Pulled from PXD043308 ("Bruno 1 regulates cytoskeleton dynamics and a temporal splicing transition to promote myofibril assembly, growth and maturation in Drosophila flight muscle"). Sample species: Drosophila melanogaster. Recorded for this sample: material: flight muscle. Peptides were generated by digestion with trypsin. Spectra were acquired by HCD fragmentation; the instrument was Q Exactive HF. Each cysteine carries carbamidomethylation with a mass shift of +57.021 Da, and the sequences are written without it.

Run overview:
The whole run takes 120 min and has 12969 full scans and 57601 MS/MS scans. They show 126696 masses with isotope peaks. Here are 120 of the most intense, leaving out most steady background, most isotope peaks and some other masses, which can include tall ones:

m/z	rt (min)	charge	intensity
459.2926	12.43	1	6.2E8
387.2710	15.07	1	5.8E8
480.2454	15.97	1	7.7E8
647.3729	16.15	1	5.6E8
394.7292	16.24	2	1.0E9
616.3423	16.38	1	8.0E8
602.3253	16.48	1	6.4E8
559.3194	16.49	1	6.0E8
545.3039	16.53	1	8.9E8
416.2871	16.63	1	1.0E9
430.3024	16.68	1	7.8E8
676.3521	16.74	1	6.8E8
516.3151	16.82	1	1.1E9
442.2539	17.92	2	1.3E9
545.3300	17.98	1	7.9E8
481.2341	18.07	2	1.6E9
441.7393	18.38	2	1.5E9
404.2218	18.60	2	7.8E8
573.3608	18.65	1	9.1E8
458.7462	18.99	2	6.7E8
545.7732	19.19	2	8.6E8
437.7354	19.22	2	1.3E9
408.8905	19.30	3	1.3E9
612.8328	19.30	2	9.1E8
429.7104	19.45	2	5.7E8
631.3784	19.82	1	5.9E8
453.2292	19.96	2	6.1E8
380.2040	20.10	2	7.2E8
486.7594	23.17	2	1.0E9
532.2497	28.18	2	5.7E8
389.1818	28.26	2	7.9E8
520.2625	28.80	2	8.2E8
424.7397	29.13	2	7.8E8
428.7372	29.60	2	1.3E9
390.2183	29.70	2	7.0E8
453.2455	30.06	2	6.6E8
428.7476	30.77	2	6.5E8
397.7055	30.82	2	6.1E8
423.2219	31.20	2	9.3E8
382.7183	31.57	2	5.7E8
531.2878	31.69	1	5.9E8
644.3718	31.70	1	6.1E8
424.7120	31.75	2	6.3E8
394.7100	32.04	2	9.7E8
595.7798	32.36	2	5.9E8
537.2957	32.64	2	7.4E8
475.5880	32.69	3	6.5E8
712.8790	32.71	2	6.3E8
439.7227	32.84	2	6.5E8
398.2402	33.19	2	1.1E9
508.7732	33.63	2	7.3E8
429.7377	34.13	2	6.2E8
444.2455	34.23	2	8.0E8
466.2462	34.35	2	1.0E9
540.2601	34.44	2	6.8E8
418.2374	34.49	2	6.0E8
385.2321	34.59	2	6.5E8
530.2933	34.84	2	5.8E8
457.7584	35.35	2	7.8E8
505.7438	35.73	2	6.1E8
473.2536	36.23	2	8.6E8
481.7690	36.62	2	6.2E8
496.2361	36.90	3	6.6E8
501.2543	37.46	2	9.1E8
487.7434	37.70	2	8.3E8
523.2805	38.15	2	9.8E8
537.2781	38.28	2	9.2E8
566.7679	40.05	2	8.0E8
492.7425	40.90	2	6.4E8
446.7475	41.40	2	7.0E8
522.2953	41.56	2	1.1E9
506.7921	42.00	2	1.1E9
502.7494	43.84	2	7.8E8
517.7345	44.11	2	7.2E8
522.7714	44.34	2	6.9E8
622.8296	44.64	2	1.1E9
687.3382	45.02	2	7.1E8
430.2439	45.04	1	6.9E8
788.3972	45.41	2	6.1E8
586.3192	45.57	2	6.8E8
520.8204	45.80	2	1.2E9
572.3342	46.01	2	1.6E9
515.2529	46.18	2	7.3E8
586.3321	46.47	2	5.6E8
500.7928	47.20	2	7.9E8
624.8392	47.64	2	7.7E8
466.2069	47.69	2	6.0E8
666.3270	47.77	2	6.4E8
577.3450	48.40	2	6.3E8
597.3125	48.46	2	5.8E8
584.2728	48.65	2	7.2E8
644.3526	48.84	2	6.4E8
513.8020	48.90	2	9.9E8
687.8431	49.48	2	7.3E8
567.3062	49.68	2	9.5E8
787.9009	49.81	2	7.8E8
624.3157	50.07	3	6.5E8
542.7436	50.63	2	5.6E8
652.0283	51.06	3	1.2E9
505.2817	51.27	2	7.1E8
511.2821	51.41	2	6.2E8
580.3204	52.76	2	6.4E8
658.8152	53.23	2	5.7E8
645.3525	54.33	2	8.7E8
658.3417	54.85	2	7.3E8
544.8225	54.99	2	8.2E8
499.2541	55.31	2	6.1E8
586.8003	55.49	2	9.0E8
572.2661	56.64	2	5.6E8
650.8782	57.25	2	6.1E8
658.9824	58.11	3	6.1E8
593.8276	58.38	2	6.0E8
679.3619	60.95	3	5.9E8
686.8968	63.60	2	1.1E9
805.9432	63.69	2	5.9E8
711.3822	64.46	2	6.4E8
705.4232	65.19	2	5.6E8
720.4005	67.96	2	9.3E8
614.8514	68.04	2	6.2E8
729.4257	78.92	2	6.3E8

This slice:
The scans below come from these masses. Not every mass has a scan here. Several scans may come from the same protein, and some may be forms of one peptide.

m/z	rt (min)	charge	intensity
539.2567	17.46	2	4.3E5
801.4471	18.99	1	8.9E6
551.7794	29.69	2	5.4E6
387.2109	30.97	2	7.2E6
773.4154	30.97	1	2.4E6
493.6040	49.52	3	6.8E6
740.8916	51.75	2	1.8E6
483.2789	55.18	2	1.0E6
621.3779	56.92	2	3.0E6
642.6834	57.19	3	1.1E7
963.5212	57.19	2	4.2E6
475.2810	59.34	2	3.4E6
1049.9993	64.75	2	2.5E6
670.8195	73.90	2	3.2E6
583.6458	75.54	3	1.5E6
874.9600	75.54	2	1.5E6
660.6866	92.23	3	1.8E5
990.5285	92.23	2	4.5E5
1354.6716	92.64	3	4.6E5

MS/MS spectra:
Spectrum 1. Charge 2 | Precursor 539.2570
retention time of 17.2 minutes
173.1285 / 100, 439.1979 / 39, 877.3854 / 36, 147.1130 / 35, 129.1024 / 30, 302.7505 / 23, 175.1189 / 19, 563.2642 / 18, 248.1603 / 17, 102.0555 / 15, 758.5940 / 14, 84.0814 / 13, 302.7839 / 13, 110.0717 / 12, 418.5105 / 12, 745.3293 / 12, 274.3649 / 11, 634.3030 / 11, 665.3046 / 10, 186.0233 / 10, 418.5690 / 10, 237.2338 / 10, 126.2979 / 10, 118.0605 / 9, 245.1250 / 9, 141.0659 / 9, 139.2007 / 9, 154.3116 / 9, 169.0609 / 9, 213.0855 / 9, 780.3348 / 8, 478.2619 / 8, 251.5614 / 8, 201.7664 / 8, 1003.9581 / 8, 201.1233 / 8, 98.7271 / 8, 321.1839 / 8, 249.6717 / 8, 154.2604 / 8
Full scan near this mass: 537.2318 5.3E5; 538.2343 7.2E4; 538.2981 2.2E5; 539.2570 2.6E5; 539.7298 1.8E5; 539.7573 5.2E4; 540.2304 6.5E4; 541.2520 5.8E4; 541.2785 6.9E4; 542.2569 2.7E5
Peak assignments: 147.1130 y1, 248.1603 y2, 665.3046 y6, 780.3348 y7, 877.3854 y8, 439.1979 y8 2+, 201.1233 b2, 129.1024 y1-H2O, 173.1285 a2, 213.0855 internal PD, 84.0814 K-NH3 immonium, 102.0555 E immonium
Call: TVPDNSSETK
Confidence: 0.99

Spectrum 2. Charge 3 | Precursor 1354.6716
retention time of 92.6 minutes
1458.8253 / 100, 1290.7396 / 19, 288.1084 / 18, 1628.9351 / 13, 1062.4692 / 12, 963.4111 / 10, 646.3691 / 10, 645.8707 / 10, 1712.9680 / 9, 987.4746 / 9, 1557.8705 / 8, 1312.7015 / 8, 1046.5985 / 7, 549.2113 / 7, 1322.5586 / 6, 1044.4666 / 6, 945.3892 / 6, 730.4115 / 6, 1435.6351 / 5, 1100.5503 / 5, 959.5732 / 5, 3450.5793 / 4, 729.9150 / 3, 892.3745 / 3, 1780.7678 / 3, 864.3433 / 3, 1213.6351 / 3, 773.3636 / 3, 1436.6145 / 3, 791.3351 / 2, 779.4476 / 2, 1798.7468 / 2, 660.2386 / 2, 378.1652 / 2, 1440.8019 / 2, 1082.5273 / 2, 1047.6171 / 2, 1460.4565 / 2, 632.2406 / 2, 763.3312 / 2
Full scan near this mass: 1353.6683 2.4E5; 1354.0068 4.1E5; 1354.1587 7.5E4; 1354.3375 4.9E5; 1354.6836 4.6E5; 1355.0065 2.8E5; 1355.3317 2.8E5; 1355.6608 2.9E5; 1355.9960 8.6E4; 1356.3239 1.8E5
Peak assignments: none
Call: no confident match

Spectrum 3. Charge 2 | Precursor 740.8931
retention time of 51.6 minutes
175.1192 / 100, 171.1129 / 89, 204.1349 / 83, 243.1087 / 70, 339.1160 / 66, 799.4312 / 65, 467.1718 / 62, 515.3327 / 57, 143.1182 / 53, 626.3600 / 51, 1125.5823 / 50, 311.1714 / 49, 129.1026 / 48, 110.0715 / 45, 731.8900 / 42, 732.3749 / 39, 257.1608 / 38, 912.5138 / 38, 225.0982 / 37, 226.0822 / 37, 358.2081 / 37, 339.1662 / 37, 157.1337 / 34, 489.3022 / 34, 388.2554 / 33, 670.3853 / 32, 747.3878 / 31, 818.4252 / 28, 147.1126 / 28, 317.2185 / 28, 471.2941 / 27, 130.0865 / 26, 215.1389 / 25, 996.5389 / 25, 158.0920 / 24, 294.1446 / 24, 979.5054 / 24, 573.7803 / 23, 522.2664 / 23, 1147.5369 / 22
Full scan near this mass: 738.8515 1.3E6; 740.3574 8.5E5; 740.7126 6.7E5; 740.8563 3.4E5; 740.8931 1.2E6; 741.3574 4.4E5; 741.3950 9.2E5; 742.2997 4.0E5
Peak assignments: 147.1126 y1, 204.1349 y2, 317.2185 y3, 388.2554 y4, 489.3022 y5, 626.3600 y6, 996.5389 y9, 1125.5823 y10, 243.1087 b2, 129.1026 y1-H2O, 130.0865 y1-NH3, 471.2941 y5-H2O, 225.0982 b2-H2O, 226.0822 b2-NH3, 339.1662 b3-NH3, 1147.5369 b10-NH3, 573.7803 b10-H2O 2+, 731.8900 precursor-H2O 2+, 732.3749 precursor-NH3 2+, 143.1182 internal IG-CO, 171.1129 internal IG, 110.0715 H immonium
Call: QNIEQEIHTAIGK
Confidence: 0.99

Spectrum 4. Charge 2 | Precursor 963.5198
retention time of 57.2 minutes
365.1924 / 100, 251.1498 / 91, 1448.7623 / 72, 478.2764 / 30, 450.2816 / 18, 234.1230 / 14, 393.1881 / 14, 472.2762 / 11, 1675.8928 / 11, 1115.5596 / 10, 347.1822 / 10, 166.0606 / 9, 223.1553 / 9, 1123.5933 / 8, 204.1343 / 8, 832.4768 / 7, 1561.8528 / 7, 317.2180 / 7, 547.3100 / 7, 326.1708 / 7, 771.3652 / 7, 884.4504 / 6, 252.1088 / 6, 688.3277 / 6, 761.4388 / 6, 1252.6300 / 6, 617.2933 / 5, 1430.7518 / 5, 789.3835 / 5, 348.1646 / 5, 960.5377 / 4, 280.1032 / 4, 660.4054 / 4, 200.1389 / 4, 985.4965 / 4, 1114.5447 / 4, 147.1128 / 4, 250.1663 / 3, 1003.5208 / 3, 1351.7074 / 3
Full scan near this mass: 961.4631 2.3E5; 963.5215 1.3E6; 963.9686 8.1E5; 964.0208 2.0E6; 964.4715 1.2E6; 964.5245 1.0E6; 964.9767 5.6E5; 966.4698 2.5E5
Peak assignments: 147.1128 y1, 204.1343 y2, 317.2180 y3, 547.3100 y5, 761.4388 y7, 832.4768 y8, 960.5377 y9, 1123.5933 y10, 1252.6300 y11, 1351.7074 y12, 1448.7623 y13, 1561.8528 y14, 1675.8928 y15, 251.1498 b2, 365.1924 b3, 478.2764 b4, 1430.7518 y13-H2O, 347.1822 b3-H2O, 348.1646 b3-NH3, 223.1553 a2, 450.2816 a4, 252.1088 internal HN, 326.1708 internal PVE, 617.2933 internal PVEYQ, 688.3277 internal PVEYQA
Call: LHNIPVEYQATLTELGK
Confidence: 0.99

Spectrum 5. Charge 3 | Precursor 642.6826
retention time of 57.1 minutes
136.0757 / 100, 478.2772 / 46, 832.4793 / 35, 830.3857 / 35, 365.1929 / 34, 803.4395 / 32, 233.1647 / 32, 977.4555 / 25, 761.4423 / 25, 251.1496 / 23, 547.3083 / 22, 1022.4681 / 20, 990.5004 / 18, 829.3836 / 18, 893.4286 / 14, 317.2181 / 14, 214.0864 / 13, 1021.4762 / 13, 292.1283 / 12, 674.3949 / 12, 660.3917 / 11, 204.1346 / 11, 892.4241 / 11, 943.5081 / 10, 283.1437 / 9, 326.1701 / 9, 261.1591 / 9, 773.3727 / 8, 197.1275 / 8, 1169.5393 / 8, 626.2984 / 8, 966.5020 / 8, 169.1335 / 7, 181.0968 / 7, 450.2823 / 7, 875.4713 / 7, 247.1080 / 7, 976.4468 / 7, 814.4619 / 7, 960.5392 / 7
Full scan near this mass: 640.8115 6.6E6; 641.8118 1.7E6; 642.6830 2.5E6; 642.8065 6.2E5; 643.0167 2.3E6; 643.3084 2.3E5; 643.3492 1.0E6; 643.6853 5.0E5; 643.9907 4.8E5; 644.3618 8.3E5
Same neutral mass as scan 4, in a different charge state and at about the same time. Shared peaks include scan 4's b3, b4, y2, y3, y5, y7, y8 and y9.
Peak assignments: 204.1346 y2, 317.2181 y3, 547.3083 y5, 660.3917 y6, 761.4423 y7, 832.4793 y8, 960.5392 y9, 251.1496 b2, 365.1929 b3, 478.2772 b4, 674.3949 b6, 803.4395 b7, 966.5020 b8, 814.4619 y8-H2O, 943.5081 y9-NH3, 450.2823 a4, 169.1335 internal PV-CO, 197.1275 internal PV, 292.1283 internal YQ, 326.1701 internal PVE, 136.0757 Y immonium
Call: LHNIPVEYQATLTELGK
Confidence: 0.99

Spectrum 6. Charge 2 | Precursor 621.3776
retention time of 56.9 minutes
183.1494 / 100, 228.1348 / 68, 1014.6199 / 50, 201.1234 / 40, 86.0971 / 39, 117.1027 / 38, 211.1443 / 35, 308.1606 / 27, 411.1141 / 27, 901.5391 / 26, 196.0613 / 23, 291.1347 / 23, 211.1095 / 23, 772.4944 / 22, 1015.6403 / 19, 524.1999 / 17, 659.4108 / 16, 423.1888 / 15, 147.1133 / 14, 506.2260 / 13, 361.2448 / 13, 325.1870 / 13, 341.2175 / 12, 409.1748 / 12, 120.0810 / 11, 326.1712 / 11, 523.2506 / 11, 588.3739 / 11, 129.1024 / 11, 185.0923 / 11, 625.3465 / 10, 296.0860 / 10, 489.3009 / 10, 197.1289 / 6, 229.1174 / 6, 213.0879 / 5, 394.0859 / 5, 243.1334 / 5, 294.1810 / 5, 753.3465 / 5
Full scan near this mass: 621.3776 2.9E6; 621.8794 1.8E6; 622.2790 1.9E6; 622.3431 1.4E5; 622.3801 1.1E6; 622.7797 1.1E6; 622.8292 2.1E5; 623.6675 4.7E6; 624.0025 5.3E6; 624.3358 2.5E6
Peak assignments: 147.1133 y1, 361.2448 y3, 489.3009 y4, 588.3739 y5, 659.4108 y6, 772.4944 y7, 901.5391 y8, 1014.6199 y9, 228.1348 b2, 341.2175 b3, 129.1024 y1-H2O, 211.1095 b2-NH3, 86.0971 L/I immonium
Call: VQLELAVQTLK
Confidence: 0.99

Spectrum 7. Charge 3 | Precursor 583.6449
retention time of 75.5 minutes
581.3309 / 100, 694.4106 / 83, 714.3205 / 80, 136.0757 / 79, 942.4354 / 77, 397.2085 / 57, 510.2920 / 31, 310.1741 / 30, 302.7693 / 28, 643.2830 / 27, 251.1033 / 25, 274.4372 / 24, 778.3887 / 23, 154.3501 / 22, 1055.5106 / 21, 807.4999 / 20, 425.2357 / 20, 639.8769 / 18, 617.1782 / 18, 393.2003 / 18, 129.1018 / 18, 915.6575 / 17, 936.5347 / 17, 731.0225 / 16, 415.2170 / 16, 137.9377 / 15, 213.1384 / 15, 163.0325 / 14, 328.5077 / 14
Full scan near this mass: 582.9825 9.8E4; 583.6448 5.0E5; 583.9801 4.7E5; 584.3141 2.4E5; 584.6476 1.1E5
Peak assignments: 310.1741 y2, 397.2085 y3, 510.2920 y4, 581.3309 y5, 694.4106 y6, 807.4999 y7, 936.5347 y8, 643.2830 b5, 714.3205 b6, 942.4354 b8, 1055.5106 b9, 129.1018 y1-H2O, 251.1033 a2, 136.0757 Y immonium
Call: DYLHNAVELIALSYK
Confidence: 0.99

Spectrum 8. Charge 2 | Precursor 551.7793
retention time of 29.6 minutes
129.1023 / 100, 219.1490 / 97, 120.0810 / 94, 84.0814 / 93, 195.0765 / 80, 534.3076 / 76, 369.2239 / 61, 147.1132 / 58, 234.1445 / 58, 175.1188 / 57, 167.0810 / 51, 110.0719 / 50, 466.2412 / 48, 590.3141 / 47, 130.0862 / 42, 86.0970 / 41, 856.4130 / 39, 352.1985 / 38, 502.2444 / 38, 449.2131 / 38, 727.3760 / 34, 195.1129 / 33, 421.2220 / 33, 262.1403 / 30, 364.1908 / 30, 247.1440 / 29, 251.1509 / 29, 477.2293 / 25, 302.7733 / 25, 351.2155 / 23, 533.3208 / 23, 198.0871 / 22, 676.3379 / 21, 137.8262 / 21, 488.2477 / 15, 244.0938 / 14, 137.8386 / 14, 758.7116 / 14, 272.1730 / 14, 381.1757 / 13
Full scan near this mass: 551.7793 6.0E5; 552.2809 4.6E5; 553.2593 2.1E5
Peak assignments: 147.1132 y1, 234.1445 y2, 477.2293 y4, 590.3141 y5, 727.3760 y6, 364.1908 y6 2+, 856.4130 y7, 502.2444 y8 2+, 247.1440 b2, 129.1023 y1-H2O, 130.0862 y1-NH3, 219.1490 a2, 244.0938 internal NE, 251.1509 internal HL, 84.0814 K-NH3 immonium, 86.0970 L/I immonium, 110.0719 H immonium, 120.0810 F immonium
Call: VFEHLNESK
Confidence: 0.99

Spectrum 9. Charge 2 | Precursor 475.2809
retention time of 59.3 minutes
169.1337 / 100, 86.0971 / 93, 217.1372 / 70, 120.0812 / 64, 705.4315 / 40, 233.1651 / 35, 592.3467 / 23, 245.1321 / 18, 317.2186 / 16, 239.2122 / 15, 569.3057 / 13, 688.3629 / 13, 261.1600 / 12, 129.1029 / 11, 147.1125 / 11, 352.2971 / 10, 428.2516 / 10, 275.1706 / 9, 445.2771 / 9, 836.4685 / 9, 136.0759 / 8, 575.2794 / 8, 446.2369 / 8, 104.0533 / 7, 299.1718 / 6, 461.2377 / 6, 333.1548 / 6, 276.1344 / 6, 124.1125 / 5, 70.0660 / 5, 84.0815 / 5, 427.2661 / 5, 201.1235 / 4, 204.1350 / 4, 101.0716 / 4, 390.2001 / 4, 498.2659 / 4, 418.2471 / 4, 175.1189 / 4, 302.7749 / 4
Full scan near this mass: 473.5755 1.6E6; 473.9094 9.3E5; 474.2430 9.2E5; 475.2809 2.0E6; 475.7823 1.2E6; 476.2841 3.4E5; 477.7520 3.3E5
Peak assignments: 147.1125 y1, 317.2186 y3, 445.2771 y4, 592.3467 y5, 705.4315 y6, 836.4685 y7, 245.1321 b2, 129.1029 y1-H2O, 427.2661 y4-H2O, 428.2516 y4-NH3, 217.1372 a2, 233.1651 internal LF-CO, 261.1600 internal LF, 276.1344 internal FQ, 299.1718 internal QGL, 333.1548 internal FQG, 446.2369 internal LFQG, 84.0815 K-NH3 immonium, 86.0971 L/I immonium, 101.0716 Q immonium, 104.0533 M immonium, 120.0812 F immonium
Call: LMLFQGLK
Confidence: 0.99

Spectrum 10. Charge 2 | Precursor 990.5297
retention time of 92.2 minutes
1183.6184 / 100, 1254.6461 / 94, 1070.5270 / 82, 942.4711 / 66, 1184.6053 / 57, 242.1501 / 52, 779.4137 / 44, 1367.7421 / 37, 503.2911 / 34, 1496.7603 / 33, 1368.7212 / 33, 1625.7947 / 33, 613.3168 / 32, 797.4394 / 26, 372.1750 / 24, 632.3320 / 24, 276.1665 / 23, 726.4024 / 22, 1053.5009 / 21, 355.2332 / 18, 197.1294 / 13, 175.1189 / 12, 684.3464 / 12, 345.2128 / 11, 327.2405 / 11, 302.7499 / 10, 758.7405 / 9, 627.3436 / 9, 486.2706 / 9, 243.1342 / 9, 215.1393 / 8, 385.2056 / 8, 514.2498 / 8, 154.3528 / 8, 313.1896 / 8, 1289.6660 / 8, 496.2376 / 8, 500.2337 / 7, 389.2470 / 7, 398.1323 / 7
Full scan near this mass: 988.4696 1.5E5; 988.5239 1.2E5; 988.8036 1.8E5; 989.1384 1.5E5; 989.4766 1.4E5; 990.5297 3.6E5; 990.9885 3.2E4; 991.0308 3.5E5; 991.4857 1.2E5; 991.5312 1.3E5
Peak assignments: 175.1189 y1, 276.1665 y2, 389.2470 y3, 503.2911 y4, 632.3320 y5, 779.4137 y6, 942.4711 y7, 1070.5270 y8, 1183.6184 y9, 1254.6461 y10, 1367.7421 y11, 1496.7603 y12, 1625.7947 y13, 242.1501 b3, 355.2332 b4, 613.3168 b6, 726.4024 b7, 797.4394 b8, 486.2706 y4-NH3, 1053.5009 y8-NH3, 1184.6053 b11-NH3, 327.2405 a4, 197.1294 internal LT-H2O, 215.1393 internal LT, 243.1342 internal IE, 372.1750 internal IEE
Call: AAVIEELALQYFENLTR
Confidence: 0.99

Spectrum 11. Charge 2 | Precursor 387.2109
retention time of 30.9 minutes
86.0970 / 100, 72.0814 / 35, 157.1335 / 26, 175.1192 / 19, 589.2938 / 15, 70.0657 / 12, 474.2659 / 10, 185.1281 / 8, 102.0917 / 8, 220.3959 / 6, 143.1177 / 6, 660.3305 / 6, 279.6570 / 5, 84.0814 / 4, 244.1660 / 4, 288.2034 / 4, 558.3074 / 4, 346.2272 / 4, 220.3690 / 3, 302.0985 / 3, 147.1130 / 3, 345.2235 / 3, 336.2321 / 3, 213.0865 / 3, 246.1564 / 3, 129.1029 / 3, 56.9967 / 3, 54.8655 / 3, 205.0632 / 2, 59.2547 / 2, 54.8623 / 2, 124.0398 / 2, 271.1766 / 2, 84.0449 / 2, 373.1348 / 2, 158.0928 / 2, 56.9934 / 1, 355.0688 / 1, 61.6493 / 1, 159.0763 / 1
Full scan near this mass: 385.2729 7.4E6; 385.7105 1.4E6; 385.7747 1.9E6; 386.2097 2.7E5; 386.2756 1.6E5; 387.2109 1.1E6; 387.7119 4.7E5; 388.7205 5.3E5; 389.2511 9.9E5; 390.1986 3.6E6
Peak assignments: 175.1192 y1, 246.1564 y2, 345.2235 y3, 589.2938 y5, 660.3305 y6, 185.1281 b2, 158.0928 y1-NH3, 157.1335 a2, 72.0814 V immonium, 84.0449 E-H2O immonium, 86.0970 L/I immonium
Call: LAEDVAR
Confidence: 0.95

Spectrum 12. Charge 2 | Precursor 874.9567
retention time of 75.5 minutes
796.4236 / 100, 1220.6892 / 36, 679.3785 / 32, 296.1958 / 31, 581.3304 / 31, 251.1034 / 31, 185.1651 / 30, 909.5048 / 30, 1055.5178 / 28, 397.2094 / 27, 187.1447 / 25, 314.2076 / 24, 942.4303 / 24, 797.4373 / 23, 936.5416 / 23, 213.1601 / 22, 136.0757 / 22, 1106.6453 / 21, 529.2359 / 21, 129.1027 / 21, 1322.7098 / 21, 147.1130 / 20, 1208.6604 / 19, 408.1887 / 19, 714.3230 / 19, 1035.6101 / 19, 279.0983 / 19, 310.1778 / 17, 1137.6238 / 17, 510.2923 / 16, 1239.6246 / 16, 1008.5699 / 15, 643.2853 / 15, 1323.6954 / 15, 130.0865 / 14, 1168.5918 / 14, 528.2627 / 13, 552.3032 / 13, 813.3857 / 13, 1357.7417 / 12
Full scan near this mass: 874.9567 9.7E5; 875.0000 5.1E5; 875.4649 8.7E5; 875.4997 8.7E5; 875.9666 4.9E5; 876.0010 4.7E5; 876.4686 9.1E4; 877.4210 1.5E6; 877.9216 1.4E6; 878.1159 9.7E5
The same neutral mass as scan 7, in a different charge state and at about the same time. Recurring here: scan 7's b6, b8, b9, y2, y3, y4, y5 and y8.
Peak assignments: 147.1130 y1, 310.1778 y2, 397.2094 y3, 510.2923 y4, 581.3304 y5, 936.5416 y8, 1035.6101 y9, 1106.6453 y10, 1220.6892 y11, 1357.7417 y12, 679.3785 y12 2+, 279.0983 b2, 529.2359 b4, 643.2853 b5, 714.3230 b6, 813.3857 b7, 942.4303 b8, 1055.5178 b9, 528.2627 b9 2+, 1168.5918 b10, 129.1027 y1-H2O, 130.0865 y1-NH3, 251.1034 a2, 136.0757 Y immonium
Call: DYLHNAVELIALSYK
Confidence: 0.90
Probably mixed in: LVTLNAEVIPFYLEK (2+), giving 213.1601 b2, 314.2076 b3, 552.3032 y4, 796.4236 y6, 909.5048 y7, 1137.6238 y9, 1208.6604 y10, 1322.7098 y11

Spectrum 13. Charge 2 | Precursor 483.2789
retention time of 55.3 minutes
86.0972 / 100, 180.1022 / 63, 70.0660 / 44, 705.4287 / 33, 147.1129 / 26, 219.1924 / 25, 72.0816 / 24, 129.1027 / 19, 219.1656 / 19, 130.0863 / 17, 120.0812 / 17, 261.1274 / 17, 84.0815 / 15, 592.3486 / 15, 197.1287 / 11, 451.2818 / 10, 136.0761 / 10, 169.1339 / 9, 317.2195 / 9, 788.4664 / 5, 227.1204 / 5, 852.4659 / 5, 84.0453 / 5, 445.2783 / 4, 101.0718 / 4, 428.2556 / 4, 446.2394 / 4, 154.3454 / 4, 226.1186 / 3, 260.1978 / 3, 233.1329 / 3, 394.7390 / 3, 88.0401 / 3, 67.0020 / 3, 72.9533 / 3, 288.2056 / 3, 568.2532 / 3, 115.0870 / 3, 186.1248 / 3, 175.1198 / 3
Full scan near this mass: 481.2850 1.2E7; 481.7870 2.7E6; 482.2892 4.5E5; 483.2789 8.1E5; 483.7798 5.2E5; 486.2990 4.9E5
Compared with scan 9, the neutral mass is about 16.00 Da heavier. The peaks in common include that scan's y1, y3, y4, y5 and y6. Moved by the same mass: scan 9's b2 to 261.1274, y7 to 852.4659.
Peak assignments: 147.1129 y1, 260.1978 y2, 317.2195 y3, 445.2783 y4, 592.3486 y5, 705.4287 y6, 852.4659 y7, 261.1274 b2, 129.1027 y1-H2O, 130.0863 y1-NH3, 428.2556 y4-NH3, 788.4664 y7-CH4SO, 197.1287 b2-CH4SO, 233.1329 a2, 451.2818 precursor-CH4SO 2+, 446.2394 internal LFQG, 84.0453 Q-NH3 immonium, 84.0815 K-NH3 immonium, 86.0972 L/I immonium, 101.0718 Q immonium, 120.0812 F immonium
Call: LM[+15.9949]LFQGLK
Confidence: 0.99

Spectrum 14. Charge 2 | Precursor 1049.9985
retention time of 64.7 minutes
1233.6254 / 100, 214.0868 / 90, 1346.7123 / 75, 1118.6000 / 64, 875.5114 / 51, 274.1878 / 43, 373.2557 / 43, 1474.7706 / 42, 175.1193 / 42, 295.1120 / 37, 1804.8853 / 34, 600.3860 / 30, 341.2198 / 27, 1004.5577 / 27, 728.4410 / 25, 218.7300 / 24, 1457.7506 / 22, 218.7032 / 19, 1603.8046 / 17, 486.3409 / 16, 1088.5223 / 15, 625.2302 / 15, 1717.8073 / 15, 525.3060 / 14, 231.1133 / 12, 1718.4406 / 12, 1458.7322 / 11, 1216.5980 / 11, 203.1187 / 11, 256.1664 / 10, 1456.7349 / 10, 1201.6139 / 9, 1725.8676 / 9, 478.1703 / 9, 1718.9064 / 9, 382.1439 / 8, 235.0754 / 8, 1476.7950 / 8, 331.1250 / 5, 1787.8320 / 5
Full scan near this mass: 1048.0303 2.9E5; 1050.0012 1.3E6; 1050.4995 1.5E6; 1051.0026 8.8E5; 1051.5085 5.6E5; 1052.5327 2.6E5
Peak assignments: 175.1193 y1, 274.1878 y2, 373.2557 y3, 486.3409 y4, 600.3860 y5, 728.4410 y6, 875.5114 y7, 1004.5577 y8, 1118.6000 y9, 1233.6254 y10, 1346.7123 y11, 1474.7706 y12, 1603.8046 y13, 1804.8853 y15, 295.1120 b2, 382.1439 b3, 625.2302 b5, 1216.5980 y10-NH3, 1457.7506 y12-NH3, 231.1133 b2-CH4SO, 235.0754 internal M[+15.9949]S, 331.1250 internal SNE
Call: FM[+15.9949]SNEQLDNEFQNLVVR
Confidence: 0.99

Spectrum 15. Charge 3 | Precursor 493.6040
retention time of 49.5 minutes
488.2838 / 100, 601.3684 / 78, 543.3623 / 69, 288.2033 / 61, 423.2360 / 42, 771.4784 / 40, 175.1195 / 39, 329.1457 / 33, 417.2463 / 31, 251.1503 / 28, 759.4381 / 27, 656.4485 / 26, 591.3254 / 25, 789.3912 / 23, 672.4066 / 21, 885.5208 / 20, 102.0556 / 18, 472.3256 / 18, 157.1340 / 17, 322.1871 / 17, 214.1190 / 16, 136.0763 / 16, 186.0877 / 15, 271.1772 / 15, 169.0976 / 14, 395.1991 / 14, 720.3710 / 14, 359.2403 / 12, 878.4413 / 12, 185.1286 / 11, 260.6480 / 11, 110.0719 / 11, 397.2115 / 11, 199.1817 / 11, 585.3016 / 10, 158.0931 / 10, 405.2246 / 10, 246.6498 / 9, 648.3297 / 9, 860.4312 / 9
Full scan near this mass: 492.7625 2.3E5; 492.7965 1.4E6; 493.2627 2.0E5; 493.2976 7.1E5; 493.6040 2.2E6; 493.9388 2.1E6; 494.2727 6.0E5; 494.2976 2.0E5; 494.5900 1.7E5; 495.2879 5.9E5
Peak assignments: 175.1195 y1, 288.2033 y2, 417.2463 y3, 488.2838 y4, 601.3684 y5, 672.4066 y6, 759.4381 y7, 251.1503 b2, 322.1871 b3, 423.2360 b4, 260.6480 b5 2+, 591.3254 b6, 720.3710 b7, 878.4413 b9, 158.0931 y1-NH3, 271.1772 y2-NH3, 405.2246 b4-H2O, 789.3912 b8-H2O, 395.1991 b8-H2O 2+, 860.4312 b9-H2O, 157.1340 internal AL-CO, 169.0976 internal PA, 185.1286 internal AL, 102.0556 E immonium, 110.0719 H immonium
Call: LHATPAESALAELR
Confidence: 0.99

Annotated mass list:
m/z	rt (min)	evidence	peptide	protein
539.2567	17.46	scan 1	TVPDNSSETK	mRpS22
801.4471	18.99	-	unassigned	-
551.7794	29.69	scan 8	VFEHLNESK	mRpS22
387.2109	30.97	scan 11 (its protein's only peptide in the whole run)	LAEDVAR	Edem1 (rests on one peptide)
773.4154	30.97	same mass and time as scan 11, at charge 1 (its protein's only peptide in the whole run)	LAEDVAR	Edem1 (rests on one peptide)
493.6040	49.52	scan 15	LHATPAESALAELR	mRpS22
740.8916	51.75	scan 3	QNIEQEIHTAIGK	mRpS22
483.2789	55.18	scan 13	LM[+15.9949]LFQGLK	mRpS22
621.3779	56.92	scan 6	VQLELAVQTLK	mRpS22
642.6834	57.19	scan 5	LHNIPVEYQATLTELGK	mRpS22
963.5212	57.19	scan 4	LHNIPVEYQATLTELGK	mRpS22
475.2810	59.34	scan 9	LMLFQGLK	mRpS22
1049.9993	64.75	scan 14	FM[+15.9949]SNEQLDNEFQNLVVR	mRpS22
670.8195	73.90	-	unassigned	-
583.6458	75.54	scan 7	DYLHNAVELIALSYK	mRpS22
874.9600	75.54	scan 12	DYLHNAVELIALSYK	mRpS22
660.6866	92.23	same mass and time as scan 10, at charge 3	AAVIEELALQYFENLTR	Naa15-16
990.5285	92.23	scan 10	AAVIEELALQYFENLTR	Naa15-16
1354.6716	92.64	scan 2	unassigned	-

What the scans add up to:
- Scans 1, 3, 4, 5, 6, 7, 8, 9, 12, 13, 14 and 15: 9 peptides of GH07821p (mRpS22, Q9VAY9). These scans cover residues 68-94, 223-231, 266-311, 321-333, 361-371 and 378-385 of its 393 residues.